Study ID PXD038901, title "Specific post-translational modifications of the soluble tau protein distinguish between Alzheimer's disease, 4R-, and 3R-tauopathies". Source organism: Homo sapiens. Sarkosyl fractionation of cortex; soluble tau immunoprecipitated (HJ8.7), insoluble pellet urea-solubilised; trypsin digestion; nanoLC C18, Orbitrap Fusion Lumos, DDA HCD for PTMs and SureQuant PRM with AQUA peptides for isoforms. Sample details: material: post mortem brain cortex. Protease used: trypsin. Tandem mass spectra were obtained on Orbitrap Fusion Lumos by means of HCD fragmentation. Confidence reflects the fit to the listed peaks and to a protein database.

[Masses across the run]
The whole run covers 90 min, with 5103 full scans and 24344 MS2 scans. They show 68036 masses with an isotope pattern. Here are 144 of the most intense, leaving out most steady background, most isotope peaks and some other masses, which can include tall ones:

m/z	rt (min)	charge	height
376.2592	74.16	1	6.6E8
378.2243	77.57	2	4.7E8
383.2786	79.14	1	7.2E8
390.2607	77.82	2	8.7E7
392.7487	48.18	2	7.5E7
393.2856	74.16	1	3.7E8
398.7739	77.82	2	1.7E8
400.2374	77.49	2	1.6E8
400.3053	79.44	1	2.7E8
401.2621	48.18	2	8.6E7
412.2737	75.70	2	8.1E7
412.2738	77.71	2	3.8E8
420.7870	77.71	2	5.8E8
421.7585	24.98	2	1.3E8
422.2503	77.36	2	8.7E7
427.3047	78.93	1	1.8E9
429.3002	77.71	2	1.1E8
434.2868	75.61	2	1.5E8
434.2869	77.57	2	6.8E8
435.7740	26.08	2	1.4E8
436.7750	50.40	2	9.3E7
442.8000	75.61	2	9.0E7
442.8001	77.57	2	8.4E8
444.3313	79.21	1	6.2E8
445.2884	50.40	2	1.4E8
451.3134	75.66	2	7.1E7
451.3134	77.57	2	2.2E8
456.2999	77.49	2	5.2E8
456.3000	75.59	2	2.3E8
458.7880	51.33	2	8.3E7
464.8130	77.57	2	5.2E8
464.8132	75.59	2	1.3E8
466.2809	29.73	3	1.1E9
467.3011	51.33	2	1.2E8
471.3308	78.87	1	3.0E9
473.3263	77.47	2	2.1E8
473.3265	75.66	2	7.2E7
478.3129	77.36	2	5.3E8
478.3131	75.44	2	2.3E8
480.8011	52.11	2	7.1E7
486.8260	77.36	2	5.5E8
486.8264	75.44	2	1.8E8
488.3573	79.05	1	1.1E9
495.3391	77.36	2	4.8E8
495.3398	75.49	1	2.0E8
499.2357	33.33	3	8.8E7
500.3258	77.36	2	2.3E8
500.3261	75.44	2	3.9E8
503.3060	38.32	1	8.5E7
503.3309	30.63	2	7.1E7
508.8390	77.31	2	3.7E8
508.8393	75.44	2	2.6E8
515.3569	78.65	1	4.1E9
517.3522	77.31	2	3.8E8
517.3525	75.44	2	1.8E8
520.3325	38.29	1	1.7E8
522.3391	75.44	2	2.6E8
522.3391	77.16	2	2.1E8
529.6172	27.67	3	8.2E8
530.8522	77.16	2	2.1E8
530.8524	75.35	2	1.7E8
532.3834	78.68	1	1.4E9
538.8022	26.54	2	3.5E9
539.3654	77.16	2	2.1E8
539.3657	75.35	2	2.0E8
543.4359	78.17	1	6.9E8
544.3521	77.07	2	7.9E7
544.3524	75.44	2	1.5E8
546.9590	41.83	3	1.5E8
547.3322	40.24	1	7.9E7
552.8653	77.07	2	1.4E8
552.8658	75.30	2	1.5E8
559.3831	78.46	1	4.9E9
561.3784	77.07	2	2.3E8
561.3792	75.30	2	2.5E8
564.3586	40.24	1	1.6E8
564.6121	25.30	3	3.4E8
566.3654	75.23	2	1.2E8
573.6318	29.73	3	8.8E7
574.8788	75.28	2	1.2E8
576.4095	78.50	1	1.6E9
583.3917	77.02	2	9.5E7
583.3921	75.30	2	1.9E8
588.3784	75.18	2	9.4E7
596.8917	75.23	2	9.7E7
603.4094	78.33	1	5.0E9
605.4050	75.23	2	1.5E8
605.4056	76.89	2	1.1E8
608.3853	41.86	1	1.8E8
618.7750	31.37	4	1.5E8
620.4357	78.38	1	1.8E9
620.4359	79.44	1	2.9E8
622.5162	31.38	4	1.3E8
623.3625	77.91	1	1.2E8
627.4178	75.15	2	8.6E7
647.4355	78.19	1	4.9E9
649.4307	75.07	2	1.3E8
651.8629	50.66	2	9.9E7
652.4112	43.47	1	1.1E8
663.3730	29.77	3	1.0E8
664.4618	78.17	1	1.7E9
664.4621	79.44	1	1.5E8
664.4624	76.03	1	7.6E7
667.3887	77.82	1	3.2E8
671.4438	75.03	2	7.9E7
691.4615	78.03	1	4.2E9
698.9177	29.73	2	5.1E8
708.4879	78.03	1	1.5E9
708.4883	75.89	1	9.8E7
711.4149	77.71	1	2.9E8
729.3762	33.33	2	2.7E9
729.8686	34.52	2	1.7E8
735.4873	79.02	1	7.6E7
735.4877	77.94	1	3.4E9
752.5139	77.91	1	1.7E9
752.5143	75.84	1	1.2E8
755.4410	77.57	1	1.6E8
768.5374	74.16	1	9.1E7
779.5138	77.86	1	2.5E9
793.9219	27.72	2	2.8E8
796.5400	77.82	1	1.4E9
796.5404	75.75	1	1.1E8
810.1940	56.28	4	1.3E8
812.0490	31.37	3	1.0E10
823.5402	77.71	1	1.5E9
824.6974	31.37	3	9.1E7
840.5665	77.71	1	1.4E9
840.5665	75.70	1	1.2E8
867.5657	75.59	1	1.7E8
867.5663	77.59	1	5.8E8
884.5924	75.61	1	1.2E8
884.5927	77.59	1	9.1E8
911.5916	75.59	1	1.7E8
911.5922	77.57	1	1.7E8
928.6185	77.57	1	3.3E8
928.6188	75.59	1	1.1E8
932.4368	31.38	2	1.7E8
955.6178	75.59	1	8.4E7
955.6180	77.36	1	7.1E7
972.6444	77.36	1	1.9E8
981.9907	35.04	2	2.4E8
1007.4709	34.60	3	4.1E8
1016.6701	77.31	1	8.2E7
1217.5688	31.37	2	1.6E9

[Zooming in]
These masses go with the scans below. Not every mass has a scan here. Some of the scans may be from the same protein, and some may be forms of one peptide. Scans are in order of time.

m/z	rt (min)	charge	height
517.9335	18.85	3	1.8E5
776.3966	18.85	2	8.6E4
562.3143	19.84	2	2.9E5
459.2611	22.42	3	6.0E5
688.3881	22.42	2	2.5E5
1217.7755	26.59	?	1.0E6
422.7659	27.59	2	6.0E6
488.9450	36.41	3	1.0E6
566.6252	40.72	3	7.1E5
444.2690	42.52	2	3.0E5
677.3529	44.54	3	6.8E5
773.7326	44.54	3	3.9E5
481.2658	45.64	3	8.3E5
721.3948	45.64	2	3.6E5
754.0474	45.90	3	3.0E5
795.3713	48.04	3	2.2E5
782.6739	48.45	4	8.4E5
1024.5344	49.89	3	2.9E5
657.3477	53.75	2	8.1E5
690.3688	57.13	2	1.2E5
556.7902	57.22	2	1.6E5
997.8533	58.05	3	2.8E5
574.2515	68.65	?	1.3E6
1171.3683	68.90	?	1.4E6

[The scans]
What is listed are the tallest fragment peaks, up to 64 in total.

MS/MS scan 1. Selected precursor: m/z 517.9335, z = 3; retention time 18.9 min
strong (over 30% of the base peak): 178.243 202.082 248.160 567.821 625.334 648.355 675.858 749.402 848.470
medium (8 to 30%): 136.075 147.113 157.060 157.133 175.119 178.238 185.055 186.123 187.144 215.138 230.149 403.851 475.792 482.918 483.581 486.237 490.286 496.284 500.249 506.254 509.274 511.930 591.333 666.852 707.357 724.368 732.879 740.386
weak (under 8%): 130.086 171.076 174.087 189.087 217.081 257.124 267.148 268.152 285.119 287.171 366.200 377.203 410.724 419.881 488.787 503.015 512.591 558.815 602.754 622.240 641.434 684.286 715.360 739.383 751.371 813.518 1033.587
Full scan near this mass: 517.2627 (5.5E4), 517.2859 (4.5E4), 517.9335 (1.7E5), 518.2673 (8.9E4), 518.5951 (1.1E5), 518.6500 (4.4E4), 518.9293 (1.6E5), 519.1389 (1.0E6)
Assignments: 130.086 y(1)-17, 147.113 y(1), 174.087 a(2), 185.055 b(2)-17, 186.123 int. GK, 187.144 int. TL-28, 189.087 int. TD-28, 202.082 b(2), 215.138 int. TL, 217.081 int. TD, 230.149 y(2)-18, 248.160 y(2), 285.119 b(3)-18, 287.171 int. TGK, 366.200 y(7)-18(2+), 377.203 y(3), 488.787 y(9)(2+), 490.286 y(4), 511.930 precursor-18(3+), 558.815 y(11)-18(2+), 567.821 y(11)(2+), 591.333 y(5), 625.334 y(12)(2+), 648.355 y(6), 666.852 y(13)-18(2+), 675.858 y(13)(2+), 724.368 y(14)-17(2+), 732.879 y(14)(2+), 749.402 y(7), 848.470 y(8), 1033.587 y(10)
Top candidate: SNTDTGKVTGTLETK
Assignment confidence: confident

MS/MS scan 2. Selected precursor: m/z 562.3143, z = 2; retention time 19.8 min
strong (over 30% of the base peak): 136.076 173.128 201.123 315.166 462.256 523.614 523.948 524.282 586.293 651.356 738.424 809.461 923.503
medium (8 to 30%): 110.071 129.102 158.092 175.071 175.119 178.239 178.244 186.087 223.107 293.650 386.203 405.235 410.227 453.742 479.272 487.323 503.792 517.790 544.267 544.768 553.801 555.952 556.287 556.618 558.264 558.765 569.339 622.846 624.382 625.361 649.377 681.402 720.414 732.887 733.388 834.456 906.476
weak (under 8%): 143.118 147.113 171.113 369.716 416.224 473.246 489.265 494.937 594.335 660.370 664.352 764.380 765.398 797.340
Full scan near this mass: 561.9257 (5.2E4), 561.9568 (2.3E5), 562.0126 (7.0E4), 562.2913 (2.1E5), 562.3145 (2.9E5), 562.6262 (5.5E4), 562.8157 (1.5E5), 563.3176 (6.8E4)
Assignments: 110.071 imm. H, 173.128 a(2), 186.087 int. AGG, 201.123 b(2), 315.166 b(3), 369.716 y(8)(2+), 386.203 b(4), 405.235 y(9)(2+), 453.742 y(10)-17(2+), 462.256 y(10)(2+), 487.323 y(5), 517.790 b(11)(2+), 553.801 precursor-17(2+), 624.382 y(6), 681.402 y(7), 738.424 y(8), 765.398 b(8), 809.461 y(9), 906.476 y(10)-17, 923.503 y(10)
Top candidate: SINAGGHKVGLA
Assignment confidence: confident

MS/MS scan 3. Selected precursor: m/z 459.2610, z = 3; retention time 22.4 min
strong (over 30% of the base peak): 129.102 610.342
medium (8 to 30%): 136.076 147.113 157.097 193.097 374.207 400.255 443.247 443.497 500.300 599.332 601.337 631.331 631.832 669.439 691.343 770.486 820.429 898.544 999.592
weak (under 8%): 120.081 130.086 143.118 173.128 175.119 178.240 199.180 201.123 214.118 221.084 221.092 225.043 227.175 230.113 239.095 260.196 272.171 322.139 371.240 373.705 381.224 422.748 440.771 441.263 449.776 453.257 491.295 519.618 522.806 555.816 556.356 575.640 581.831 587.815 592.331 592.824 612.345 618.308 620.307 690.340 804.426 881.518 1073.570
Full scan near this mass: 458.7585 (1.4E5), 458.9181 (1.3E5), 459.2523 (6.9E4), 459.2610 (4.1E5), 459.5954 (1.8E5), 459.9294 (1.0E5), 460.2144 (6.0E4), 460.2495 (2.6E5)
Assignments: 129.102 a(2), 130.086 y(1)-17, 136.076 imm. Y, 147.113 y(1), 157.097 b(2), 193.097 int. GY-28, 214.118 b(3), 221.092 int. GY, 230.113 int. TQ, 322.139 int. GYT, 371.240 int. TLR, 400.255 y(4), 440.771 y(8)-18(2+), 441.263 y(8)-17(2+), 449.776 y(8)(2+), 453.257 precursor-18(3+), 491.295 y(9)-18(2+), 500.300 y(9)(2+), 556.356 y(5), 581.831 y(10)(2+), 601.337 y(11)-18(2+), 610.342 y(11)(2+), 669.439 y(6), 770.486 y(7), 881.518 y(8)-17, 898.544 y(8), 999.592 y(9), 1073.570 b(10)
Top candidate: GVGYTQTLRPGVK
Assignment confidence: confident

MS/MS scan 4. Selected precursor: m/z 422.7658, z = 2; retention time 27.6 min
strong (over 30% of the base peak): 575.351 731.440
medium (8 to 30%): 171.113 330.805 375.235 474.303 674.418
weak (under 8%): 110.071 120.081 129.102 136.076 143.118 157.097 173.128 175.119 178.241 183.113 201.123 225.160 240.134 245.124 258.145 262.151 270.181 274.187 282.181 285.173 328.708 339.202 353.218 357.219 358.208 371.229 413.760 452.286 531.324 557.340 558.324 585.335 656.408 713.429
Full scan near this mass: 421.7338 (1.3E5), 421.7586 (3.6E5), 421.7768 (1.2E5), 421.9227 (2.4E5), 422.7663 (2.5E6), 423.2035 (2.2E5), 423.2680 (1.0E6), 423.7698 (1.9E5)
Assignments: 129.102 int. GV-28, 143.118 a(2), 157.097 int. GV, 171.113 b(2), 173.128 int. VT-28, 175.119 y(1), 183.113 int. VT-18, 201.123 int. VT, 240.134 int. GVT-18, 245.124 y(2)-17, 258.145 int. GVT, 262.151 y(2), 270.181 b(3), 328.708 y(6)-18(2+), 353.218 b(4)-18, 358.208 y(3)-17, 371.229 b(4), 375.235 y(3), 413.760 precursor-18(2+), 452.286 b(5)-18, 474.303 y(4), 557.340 y(5)-18, 558.324 y(5)-17, 575.351 y(5), 656.408 y(6)-18, 674.418 y(6), 713.429 y(7)-18, 731.440 y(7)
Top candidate: IGVTVLSR
Assignment confidence: likely
Not ruled out: LGVTVLSR (unlikely)
Leucine and isoleucine cannot be told apart here.

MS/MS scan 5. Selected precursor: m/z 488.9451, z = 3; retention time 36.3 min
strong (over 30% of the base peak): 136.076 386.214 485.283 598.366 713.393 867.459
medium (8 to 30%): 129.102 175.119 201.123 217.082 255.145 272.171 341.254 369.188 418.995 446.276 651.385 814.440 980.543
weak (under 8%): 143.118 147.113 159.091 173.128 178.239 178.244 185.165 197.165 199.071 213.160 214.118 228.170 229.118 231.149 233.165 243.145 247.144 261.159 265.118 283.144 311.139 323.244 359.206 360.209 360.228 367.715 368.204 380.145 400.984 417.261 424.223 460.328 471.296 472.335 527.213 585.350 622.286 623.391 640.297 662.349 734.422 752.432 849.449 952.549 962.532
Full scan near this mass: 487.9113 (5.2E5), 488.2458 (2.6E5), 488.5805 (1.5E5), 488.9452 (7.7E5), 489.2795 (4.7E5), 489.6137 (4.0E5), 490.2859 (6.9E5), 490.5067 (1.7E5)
Assignments: 136.076 imm. Y, 175.119 y(1), 185.165 int. VL-28, 199.071 int. TD-18, 201.123 int. DL-28, 213.160 int. VL, 214.118 int. VN, 217.082 int. TD, 228.170 b(2), 229.118 int. DL, 233.165 int. LF-28, 243.145 y(4)(2+), 255.145 y(2)-17, 261.159 int. LF, 265.118 int. YT, 272.171 y(2), 283.144 int. FY-28, 311.139 int. FY, 323.244 b(3)-18, 341.254 b(3), 360.228 int. VLF, 367.715 b(6)-18(2+), 368.204 b(6)-17(2+), 369.188 y(3)-17, 380.145 int. YTD, 386.214 y(3), 424.223 int. LFY, 471.296 b(4)-17, 485.283 y(4), 527.213 int. FYTD, 598.366 y(5), 623.391 a(5), 651.385 b(5), 713.393 y(6), 734.422 b(6)-18, 752.432 b(6), 814.440 y(7), 849.449 b(7)-18, 867.459 b(7), 952.549 a(8), 962.532 b(8)-18, 980.543 b(8)
Top candidate: KVLFYTDLVNPR
Assignment confidence: confident

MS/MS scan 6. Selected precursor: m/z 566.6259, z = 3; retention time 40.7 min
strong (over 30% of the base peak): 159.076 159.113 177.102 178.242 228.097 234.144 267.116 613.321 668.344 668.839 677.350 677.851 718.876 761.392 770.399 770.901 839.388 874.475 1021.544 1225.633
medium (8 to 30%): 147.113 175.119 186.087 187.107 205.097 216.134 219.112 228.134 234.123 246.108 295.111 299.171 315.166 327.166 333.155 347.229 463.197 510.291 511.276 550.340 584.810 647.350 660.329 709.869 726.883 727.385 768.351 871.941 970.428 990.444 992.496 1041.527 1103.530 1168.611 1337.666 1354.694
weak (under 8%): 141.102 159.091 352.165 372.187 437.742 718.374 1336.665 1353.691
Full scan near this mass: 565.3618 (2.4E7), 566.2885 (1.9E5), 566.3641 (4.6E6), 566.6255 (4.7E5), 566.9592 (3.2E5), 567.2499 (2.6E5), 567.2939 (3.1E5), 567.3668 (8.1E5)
Assignments: 147.113 y(1), 159.076 b(2), 159.113 int. SV-28, 177.102 int. GF-28, 186.087 int. QG, 187.107 int. SV, 205.097 int. GF, 216.134 y(2)-18, 228.097 b(3)-18, 228.134 int. VQ, 234.144 y(2), 246.108 b(3), 315.166 int. SVQ, 327.166 b(4)-18, 333.155 int. QGF, 347.229 y(3), 352.165 int. GFF, 372.187 int. SVQG, 437.742 y(7)(2+), 510.291 y(4), 511.276 y(8)(2+), 584.810 y(9)(2+), 613.321 y(10)(2+), 647.350 y(5), 668.344 y(11)-18(2+), 668.839 y(11)-17(2+), 677.350 y(11)(2+), 677.851 y(11)(2+) 13C, 718.374 y(12)-17(2+), 726.883 y(12)(2+), 727.385 y(12)(2+) 13C, 761.392 y(6), 770.399 y(13)(2+), 770.901 y(13)(2+) 13C, 874.475 y(7), 1021.544 y(8), 1168.611 y(9), 1225.633 y(10), 1336.665 y(11)-17, 1337.666 y(11)-17 13C, 1353.691 y(11), 1354.694 y(11) 13C
Top candidate: SASVQGFFLNHYLSK
Assignment confidence: confident

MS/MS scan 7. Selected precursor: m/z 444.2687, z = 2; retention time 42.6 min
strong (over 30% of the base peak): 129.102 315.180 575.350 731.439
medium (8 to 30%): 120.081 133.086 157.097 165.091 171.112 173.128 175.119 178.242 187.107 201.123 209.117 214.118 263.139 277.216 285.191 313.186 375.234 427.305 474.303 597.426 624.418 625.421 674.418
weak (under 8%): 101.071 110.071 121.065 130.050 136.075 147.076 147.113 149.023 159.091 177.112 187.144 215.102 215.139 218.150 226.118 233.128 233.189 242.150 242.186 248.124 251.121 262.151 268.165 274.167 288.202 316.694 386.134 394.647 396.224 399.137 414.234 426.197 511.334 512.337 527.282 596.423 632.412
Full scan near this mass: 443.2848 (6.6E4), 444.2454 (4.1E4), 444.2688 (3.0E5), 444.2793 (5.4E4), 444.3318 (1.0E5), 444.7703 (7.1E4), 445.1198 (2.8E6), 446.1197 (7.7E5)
Assignments: 129.102 a(1), 157.097 b(1), 173.128 int. VT-28, 175.119 y(1), 201.123 int. VT, 214.118 b(2), 262.151 y(2), 285.191 a(3), 313.186 b(3), 375.234 y(3), 396.224 b(4)-18, 414.234 b(4), 474.303 y(4), 575.350 y(5), 674.418 y(6), 731.439 y(7)
Top candidate: [+43.0058]-IGVTVLSR
Assignment confidence: likely
Not ruled out: [+43.0058]-LGVTVLSR (unlikely)
Leucine and isoleucine cannot be told apart here.

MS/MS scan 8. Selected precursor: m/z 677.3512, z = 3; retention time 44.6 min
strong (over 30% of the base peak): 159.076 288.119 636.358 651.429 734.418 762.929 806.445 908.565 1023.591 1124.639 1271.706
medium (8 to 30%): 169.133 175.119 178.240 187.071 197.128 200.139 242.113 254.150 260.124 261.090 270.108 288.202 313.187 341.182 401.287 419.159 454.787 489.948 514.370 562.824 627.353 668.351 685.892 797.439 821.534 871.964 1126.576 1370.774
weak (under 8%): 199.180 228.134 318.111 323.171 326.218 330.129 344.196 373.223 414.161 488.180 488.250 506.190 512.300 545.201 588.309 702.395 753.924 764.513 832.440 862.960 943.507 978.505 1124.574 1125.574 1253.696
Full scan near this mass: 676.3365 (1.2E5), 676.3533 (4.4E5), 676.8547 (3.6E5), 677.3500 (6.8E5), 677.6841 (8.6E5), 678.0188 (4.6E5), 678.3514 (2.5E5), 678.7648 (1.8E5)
Assignments: 159.076 b(2), 169.133 int. PV-28, 175.119 y(1), 187.071 int. GE, 197.128 int. PV, 242.113 int. SGP, 254.150 int. GPV, 260.124 a(3), 261.090 int. EM, 270.108 b(3)-18, 288.119 b(3), 288.202 y(2), 318.111 int. GEM, 326.218 y(5)(2+), 341.182 int. SGPV, 344.196 int. PVF, 401.287 y(3), 419.159 b(4), 454.787 y(8)(2+), 488.180 b(5)-18, 506.190 b(5), 512.300 y(9)(2+), 514.370 y(4), 545.201 b(6)-18, 562.824 y(10)(2+), 627.353 y(11)-18(2+), 636.358 y(11)(2+), 651.429 y(5), 685.892 y(12)(2+), 734.418 y(13)(2+), 753.924 y(14)-18(2+), 762.929 y(14)(2+), 764.513 y(6), 797.439 y(15)-18(2+), 806.445 y(15)(2+), 821.534 y(7), 862.960 y(16)-18(2+), 871.964 y(16)(2+), 908.565 y(8), 1023.591 y(9), 1124.639 y(10), 1253.696 y(11)-18, 1271.706 y(11), 1370.774 y(12)
Top candidate: TGEMSGPVFTDSGIHIILR
Assignment confidence: confident

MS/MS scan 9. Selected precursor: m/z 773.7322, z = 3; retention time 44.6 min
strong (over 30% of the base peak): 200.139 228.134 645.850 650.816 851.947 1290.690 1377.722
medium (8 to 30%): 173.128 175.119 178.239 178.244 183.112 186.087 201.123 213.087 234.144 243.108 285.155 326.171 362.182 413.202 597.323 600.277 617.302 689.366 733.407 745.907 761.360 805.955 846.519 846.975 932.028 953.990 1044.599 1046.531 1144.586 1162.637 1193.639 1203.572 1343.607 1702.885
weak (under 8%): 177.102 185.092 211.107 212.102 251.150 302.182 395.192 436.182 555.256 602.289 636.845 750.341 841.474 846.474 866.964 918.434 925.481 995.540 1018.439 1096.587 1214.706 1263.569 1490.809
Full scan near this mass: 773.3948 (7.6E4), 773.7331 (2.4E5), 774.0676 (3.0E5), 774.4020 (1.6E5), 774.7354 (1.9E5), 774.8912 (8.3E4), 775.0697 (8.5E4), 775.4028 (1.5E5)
Assignments: 173.128 int. IS-28, 183.112 int. IS-18, 185.092 int. SP, 186.087 int. GQ, 200.139 a(2), 201.123 int. IS, 211.107 b(2)-17, 213.087 int. PD, 228.134 b(2), 234.144 y(2), 243.108 int. GQG, 285.155 b(3), 326.171 int. PDI, 413.202 int. PDIS, 597.323 y(10)(2+), 600.277 b(6)-17, 617.302 b(6), 636.845 y(11)-18(2+), 645.850 y(11)(2+), 689.366 y(12)(2+), 733.407 y(6), 745.907 y(13)(2+), 851.947 y(15)(2+), 925.481 y(16)(2+), 953.990 y(17)(2+), 995.540 y(8), 1046.531 y(19)(2+), 1096.587 y(9), 1193.639 y(10), 1290.690 y(11), 1377.722 y(12), 1490.809 y(13), 1702.885 y(15)
Top candidate: NLGQGFPDISPPTYVKEELSK
Assignment confidence: confident

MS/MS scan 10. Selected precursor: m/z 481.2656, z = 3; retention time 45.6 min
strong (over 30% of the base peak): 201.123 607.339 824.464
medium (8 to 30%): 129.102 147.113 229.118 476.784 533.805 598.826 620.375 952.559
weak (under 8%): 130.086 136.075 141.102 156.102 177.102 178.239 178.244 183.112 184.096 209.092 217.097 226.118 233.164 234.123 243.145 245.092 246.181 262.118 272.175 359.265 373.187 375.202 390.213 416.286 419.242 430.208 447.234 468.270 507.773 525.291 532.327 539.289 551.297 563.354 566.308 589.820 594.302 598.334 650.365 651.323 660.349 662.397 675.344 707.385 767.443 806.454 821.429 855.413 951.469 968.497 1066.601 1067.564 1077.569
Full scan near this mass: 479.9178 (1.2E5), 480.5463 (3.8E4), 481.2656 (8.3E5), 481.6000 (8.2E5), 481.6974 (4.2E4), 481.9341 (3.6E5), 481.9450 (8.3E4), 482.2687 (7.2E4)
Assignments: 129.102 y(1)-18, 130.086 y(1)-17, 147.113 y(1), 201.123 a(2), 229.118 b(2), 234.123 int. FN-28, 243.145 int. NK, 246.181 y(2), 262.118 int. FN, 359.265 y(3), 375.202 int. IFN, 390.213 int. FNK, 416.286 y(4), 447.234 int. FNKG, 468.270 y(9)-17(2+), 476.784 y(9)(2+), 525.291 y(10)-17(2+), 533.805 y(10)(2+), 563.354 y(5), 598.826 y(11)-17(2+), 607.339 y(11)(2+), 620.375 y(6), 675.344 b(6), 767.443 y(7), 824.464 y(8), 952.559 y(9), 1066.601 y(10)
Top candidate: DIFNKGFGFGLVK
Assignment confidence: confident

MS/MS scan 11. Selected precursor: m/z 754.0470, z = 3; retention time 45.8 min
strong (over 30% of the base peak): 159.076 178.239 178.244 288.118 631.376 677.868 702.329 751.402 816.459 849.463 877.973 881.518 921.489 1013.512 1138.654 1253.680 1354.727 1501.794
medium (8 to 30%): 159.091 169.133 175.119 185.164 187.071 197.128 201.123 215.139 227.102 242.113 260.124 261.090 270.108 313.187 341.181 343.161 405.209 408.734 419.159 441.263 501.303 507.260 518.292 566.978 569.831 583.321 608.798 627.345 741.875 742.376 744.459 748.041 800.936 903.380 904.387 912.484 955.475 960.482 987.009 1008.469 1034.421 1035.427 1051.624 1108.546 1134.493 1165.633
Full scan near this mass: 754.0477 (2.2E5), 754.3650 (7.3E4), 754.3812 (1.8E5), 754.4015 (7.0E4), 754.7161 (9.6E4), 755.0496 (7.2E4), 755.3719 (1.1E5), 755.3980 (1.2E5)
Against scan 8, the neutral mass is about 230.09 Da heavier. The peaks in common include scan 8's b(2), b(3) and b(4). Shifted by that mass: scan 8's y(1) to 405.209 (y(3) here), y(2) to 518.292 (y(4) here), y(3) to 631.376 (y(5) here), y(4) to 744.459 (y(6) here), y(5) to 881.518 (y(7) here).
Assignments: 159.076 b(2), 169.133 int. PV-28, 187.071 int. GE, 197.128 int. PV, 242.113 int. SGP, 260.124 a(3), 261.090 int. EM, 270.108 b(3)-18, 288.118 b(3), 341.181 int. SGPV, 405.209 y(3), 419.159 b(4), 441.263 y(7)(2+), 518.292 y(4), 569.831 y(10)(2+), 627.345 y(11)(2+), 631.376 y(5), 677.868 y(12)(2+), 744.459 y(6), 748.041 precursor-18(3+), 751.402 y(13)(2+), 800.936 y(14)(2+), 849.463 y(15)(2+), 877.973 y(16)(2+), 881.518 y(7), 912.484 y(17)-18(2+), 921.489 y(17)(2+), 987.009 y(18)(2+), 1051.624 y(9), 1138.654 y(10), 1253.680 y(11), 1354.727 y(12), 1501.794 y(13)
Top candidate: TGEMSGPVFTDSGIHIILRTE
Assignment confidence: confident

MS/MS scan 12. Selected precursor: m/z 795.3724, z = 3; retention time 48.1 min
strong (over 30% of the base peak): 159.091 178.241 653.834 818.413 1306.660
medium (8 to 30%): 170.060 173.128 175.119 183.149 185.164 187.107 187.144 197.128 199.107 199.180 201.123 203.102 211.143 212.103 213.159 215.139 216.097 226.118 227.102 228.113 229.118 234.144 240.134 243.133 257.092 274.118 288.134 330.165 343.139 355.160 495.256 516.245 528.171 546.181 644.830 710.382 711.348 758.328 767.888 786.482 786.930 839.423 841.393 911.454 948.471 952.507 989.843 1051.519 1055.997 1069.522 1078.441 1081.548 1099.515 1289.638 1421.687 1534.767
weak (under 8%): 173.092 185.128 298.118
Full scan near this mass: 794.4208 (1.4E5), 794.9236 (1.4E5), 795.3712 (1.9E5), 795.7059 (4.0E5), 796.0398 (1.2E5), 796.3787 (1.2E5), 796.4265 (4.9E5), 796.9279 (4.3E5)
Assignments: 159.091 imm. W, 187.144 int. TL-28, 197.128 int. TL-18, 201.123 int. LD-28, 215.139 int. TL, 226.118 int. PQ, 229.118 int. LD, 234.144 y(2), 243.133 int. EL, 274.118 b(2), 288.134 int. WT, 330.165 int. TLD, 343.139 b(3)-18, 355.160 int. PQE, 495.256 y(4), 516.245 int. DWTL, 644.830 y(11)-18(2+), 653.834 y(11)(2+), 710.382 y(6), 711.348 y(12)(2+), 767.888 y(13)(2+), 818.413 y(14)(2+), 839.423 y(7), 911.454 y(15)(2+), 952.507 y(8), 1055.997 y(18)(2+), 1078.441 b(9), 1081.548 y(9), 1099.515 y(19)(2+), 1289.638 y(11)-17, 1306.660 y(11), 1421.687 y(12), 1534.767 y(13)
Top candidate: WSSSDWTLDPQELESKFNSK
Assignment confidence: confident

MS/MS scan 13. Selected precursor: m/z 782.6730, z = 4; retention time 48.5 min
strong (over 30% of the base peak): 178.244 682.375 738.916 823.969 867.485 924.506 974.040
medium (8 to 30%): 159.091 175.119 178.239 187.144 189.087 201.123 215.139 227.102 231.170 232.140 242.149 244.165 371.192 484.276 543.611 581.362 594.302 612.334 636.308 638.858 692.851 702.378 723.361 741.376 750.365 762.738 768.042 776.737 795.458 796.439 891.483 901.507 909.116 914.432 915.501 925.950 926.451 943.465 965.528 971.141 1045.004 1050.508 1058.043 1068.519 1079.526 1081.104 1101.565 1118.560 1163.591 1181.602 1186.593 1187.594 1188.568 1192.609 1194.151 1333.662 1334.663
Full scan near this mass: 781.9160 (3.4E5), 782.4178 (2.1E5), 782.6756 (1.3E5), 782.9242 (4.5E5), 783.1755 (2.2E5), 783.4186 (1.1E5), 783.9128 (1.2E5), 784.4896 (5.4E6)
Assignments: 175.119 y(1), 187.144 int. TI-28, 201.123 int. IS, 215.139 int. TI, 227.102 int. EP, 242.149 b(3), 371.192 b(4), 484.276 b(5), 581.362 y(4), 612.334 b(7), 638.858 y(11)(2+), 682.375 y(12)(2+), 723.361 b(8)-18, 738.916 y(13)(2+), 741.376 b(8), 795.458 y(14)(2+), 796.439 y(22)(3+), 823.969 y(15)(2+), 867.485 y(16)(2+), 915.501 y(17)-18(2+), 924.506 y(17)(2+), 965.528 y(18)-17(2+), 974.040 y(18)(2+), 1050.508 b(11)-18, 1068.519 b(11), 1081.104 y(20)(2+), 1163.591 b(12)-18, 1181.602 b(12), 1194.151 y(22)(2+)
Top candidate: AGLELGAEPETIVNSGLISPEGLAIDHIRR
Assignment confidence: confident

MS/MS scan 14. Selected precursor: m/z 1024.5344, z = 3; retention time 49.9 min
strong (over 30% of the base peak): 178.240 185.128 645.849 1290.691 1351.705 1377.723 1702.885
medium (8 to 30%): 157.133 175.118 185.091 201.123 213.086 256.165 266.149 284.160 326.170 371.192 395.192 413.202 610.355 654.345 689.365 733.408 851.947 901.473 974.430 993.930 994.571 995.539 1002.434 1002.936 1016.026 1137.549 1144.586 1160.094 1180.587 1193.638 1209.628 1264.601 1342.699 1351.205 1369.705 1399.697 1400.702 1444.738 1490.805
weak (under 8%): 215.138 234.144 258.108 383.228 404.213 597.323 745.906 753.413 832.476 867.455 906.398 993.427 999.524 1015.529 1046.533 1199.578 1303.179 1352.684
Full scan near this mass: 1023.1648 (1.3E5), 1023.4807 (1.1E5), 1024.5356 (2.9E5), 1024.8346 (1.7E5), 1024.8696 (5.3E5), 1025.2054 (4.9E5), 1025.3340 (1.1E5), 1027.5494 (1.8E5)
Compared with scan 9, this peptide measures about 752.41 Da heavier. Shared peaks include scan 9's y(11)(2+), y(12), y(12)(2+), y(13), y(13)(2+), y(15), y(15)(2+) and y(19)(2+). Moved by the same mass: scan 9's b(6) to 1369.705 (b(14) here).
Assignments: 157.133 a(2), 185.091 int. PS, 185.128 b(2), 201.123 int. IS, 213.086 int. DP, 234.144 y(2), 256.165 b(3), 258.108 int. AAD, 266.149 int. PSV-18, 284.160 int. PSV, 326.170 int. PDI, 371.192 b(4), 383.228 int. PSVV, 413.202 int. PDIS, 597.323 y(10)(2+), 610.355 int. PSVVNL, 645.849 y(11)(2+), 654.345 b(7), 689.365 y(12)(2+), 733.408 y(6), 745.906 y(13)(2+), 753.413 b(8), 832.476 y(7), 851.947 y(15)(2+), 867.455 b(9), 995.539 y(8), 1046.533 y(19)(2+), 1160.094 y(21)(2+), 1193.638 y(10), 1209.628 y(22)(2+), 1290.691 y(11), 1342.699 y(25)-17(2+), 1351.205 y(25)(2+), 1351.705 b(14)-18, 1352.684 b(14)-17, 1369.705 b(14), 1377.723 y(12), 1490.805 y(13), 1702.885 y(15)
Top candidate: LAADPSVVNLGQGFPDISPPTYVKEELSK
Assignment confidence: confident

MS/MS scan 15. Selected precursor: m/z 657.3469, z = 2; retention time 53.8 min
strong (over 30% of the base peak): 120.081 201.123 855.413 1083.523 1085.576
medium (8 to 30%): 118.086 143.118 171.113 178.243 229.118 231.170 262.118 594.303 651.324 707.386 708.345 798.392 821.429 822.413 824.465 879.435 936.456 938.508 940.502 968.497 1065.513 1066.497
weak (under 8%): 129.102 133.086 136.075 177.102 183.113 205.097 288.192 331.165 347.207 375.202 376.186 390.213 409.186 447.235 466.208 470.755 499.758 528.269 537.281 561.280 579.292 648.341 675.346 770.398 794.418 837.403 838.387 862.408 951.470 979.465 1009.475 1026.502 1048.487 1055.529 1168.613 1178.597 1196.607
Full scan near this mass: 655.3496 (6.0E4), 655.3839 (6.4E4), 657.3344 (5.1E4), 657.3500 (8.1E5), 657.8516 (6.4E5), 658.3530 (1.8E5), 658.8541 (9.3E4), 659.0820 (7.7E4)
Against scan 10, the neutral mass is about 128.10 Da lighter. The peaks in common include scan 10's b(2) and b(6). Moved by the same mass: scan 10's y(2) to 118.086 (y(1) here), y(3) to 231.170 (y(2) here), y(4) to 288.192 (y(3) here), y(9) to 824.465 (y(8) here), y(10) to 938.508 (y(9) here).
Assignments: 118.086 y(1), 120.081 imm. F, 143.118 int. GL-28, 171.113 int. GL, 177.102 int. GF-28, 201.123 a(2), 205.097 int. GF, 229.118 b(2), 231.170 y(2), 262.118 int. FN, 288.192 y(3), 375.202 int. IFN, 376.186 b(3), 390.213 int. FNK, 409.186 int. GFGF, 447.235 int. FNKG, 648.341 precursor-18(2+), 675.346 b(6), 794.418 a(7), 822.413 b(7), 824.465 y(8), 862.408 b(8)-17, 879.435 b(8), 938.508 y(9), 1009.475 b(9)-17, 1026.502 b(9), 1055.529 a(10), 1065.513 b(10)-18, 1066.497 b(10)-17, 1083.523 b(10), 1085.576 y(10), 1168.613 a(11), 1178.597 b(11)-18, 1196.607 b(11)
Top candidate: DIFNKGFGFGLV
Assignment confidence: confident

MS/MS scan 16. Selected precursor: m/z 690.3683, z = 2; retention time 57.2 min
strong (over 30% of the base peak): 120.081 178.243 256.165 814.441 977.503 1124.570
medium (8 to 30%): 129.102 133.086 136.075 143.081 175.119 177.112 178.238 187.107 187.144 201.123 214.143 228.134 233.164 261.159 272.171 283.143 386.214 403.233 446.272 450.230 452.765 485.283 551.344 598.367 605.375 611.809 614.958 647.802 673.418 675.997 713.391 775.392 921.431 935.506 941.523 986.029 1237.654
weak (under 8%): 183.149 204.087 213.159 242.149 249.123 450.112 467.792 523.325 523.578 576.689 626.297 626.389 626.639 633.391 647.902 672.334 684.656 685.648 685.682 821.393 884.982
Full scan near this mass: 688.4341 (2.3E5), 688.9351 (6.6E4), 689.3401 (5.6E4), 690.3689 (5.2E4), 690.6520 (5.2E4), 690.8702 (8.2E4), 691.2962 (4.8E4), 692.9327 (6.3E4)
Against scan 5, the neutral mass is about 85.09 Da lighter. Recurring here: that scan's y(1), y(2), y(3), y(4), y(5), y(6) and y(7). Shifted by that mass: that scan's b(2) to 143.081 (b(1) here), b(3) to 256.165 (b(2) here).
Assignments: 120.081 imm. F, 136.075 imm. Y, 143.081 b(1), 175.119 y(1), 213.159 int. LV, 233.164 int. LF-28, 256.165 b(2), 261.159 int. LF, 272.171 y(2), 386.214 y(3), 403.233 b(3), 485.283 y(4), 598.367 y(5), 713.391 y(6), 814.441 y(7), 977.503 y(8), 1124.570 y(9), 1237.654 y(10)
Top candidate: [+43.0058]-VLFYTDLVNPR
Assignment confidence: probable

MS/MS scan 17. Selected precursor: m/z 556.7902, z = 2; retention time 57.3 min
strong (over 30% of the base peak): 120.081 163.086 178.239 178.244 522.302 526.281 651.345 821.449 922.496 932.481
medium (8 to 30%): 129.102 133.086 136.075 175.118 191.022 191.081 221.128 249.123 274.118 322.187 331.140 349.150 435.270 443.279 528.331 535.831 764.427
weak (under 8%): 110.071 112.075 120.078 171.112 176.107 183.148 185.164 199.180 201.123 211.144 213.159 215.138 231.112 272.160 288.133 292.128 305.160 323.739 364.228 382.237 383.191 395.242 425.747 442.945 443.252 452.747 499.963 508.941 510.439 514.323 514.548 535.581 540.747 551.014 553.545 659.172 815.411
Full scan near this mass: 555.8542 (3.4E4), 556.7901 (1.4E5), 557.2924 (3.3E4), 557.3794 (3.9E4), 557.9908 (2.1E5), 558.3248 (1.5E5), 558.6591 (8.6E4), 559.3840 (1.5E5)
Assignments: 120.081 imm. F, 163.086 a(1), 171.112 int. GL, 175.118 y(1), 191.081 b(1), 201.123 int. SI, 272.160 int. TGL, 274.118 b(2)-18, 292.128 b(2), 305.160 y(2)-17, 322.187 y(2), 331.140 b(3)-18, 349.150 b(3), 435.270 y(3), 443.252 int. LESI, 452.747 y(8)-18(2+), 522.302 y(4), 651.345 y(5), 764.427 y(6), 821.449 y(7), 922.496 y(8)
Top candidate: [+43.0058]-FTGLESIFR
Assignment confidence: probable

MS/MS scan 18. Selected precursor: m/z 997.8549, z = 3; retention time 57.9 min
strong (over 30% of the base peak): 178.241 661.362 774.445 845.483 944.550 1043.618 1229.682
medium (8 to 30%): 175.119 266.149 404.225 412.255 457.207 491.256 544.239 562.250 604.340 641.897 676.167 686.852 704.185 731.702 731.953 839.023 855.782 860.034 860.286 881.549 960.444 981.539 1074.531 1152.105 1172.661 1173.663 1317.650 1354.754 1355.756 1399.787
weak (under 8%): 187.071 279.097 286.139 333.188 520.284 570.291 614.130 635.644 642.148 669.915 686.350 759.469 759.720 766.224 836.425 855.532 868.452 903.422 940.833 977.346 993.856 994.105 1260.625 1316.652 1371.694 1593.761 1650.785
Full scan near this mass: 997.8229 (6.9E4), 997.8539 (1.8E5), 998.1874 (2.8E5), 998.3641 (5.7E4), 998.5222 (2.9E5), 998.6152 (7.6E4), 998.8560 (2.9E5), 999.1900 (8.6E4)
Assignments: 175.119 y(1), 187.071 int. EG, 279.097 b(2), 286.139 int. DIG, 333.188 y(3), 404.225 y(4), 412.255 int. PSVK, 457.207 int. PPFD, 491.256 y(5), 544.239 b(5)-18, 562.250 b(5), 570.291 int. PPFDI, 604.340 y(6), 661.362 y(7), 774.445 y(8), 845.483 y(9), 944.550 y(10), 1043.618 y(11), 1172.661 y(12), 1173.663 y(12) 13C, 1229.682 y(13), 1316.652 b(12), 1317.650 b(12) 13C, 1399.787 y(15)
Top candidate: YDPSVKPPFDIGFEGIGEVVALGLSASAR
Assignment confidence: confident

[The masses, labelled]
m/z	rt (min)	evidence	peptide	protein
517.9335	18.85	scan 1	SNTDTGKVTGTLETK	VDAC2
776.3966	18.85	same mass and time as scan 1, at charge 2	SNTDTGKVTGTLETK	VDAC2
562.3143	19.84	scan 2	SINAGGHKVGLA	VDAC2
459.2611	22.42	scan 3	GVGYTQTLRPGVK	VDAC2
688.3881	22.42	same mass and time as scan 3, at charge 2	GVGYTQTLRPGVK	VDAC2
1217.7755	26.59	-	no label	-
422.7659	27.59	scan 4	IGVTVLSR (I or L uncertain)	CBR1 (or a close relative)
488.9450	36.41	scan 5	KVLFYTDLVNPR	NID2
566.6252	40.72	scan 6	SASVQGFFLNHYLSK	PTGR3
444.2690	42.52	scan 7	[+43.0058]-IGVTVLSR (I or L uncertain)	CBR1 (or a close relative)
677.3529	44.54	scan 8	TGEMSGPVFTDSGIHIILR	PIN1
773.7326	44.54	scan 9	NLGQGFPDISPPTYVKEELSK	KYAT3
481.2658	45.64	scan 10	DIFNKGFGFGLVK	VDAC2
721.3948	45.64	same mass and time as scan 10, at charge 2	DIFNKGFGFGLVK	VDAC2
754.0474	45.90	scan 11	TGEMSGPVFTDSGIHIILRTE	PIN1
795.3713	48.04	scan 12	WSSSDWTLDPQELESKFNSK	KYAT3
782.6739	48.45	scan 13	AGLELGAEPETIVNSGLISPEGLAIDHIRR	NID2
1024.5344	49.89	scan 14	LAADPSVVNLGQGFPDISPPTYVKEELSK	KYAT3
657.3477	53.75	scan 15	DIFNKGFGFGLV	VDAC2
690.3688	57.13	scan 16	[+43.0058]-VLFYTDLVNPR	NID2
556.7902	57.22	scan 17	[+43.0058]-FTGLESIFR	PTGR3
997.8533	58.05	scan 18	YDPSVKPPFDIGFEGIGEVVALGLSASAR	PTGR3
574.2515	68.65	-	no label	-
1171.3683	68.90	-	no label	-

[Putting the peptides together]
- Scans 1, 2, 3, 10 and 15: 5 peptides of Non-selective voltage-gated ion channel VDAC2 (VDAC2, P45880). These scans cover residues 27-39, 58-72, 255-267 and 278-289 of its 294 residues.
- Scans 5, 13 and 16: 3 peptides of Nidogen-2 (NID2, Q14112). These scans cover residues 1169-1198 and 1221-1232 of its 1375 residues.
- Scans 6, 17 and 18: 3 peptides of Prostaglandin reductase 3 (PTGR3, Q8N4Q0). These scans cover residues 86-114, 297-311 and 343-351 of its 377 residues.
- Scans 8 and 11: 2 peptides of Peptidyl-prolyl cis-trans isomerase NIMA-interacting 1 (PIN1, Q13526). These scans cover residues 143-163 of its 163 residues.
- Scans 9, 12 and 14: 3 peptides of Kynurenine--oxoglutarate transaminase 3 (KYAT3, Q6YP21). These scans cover residues 59-87 and 188-207 of its 454 residues.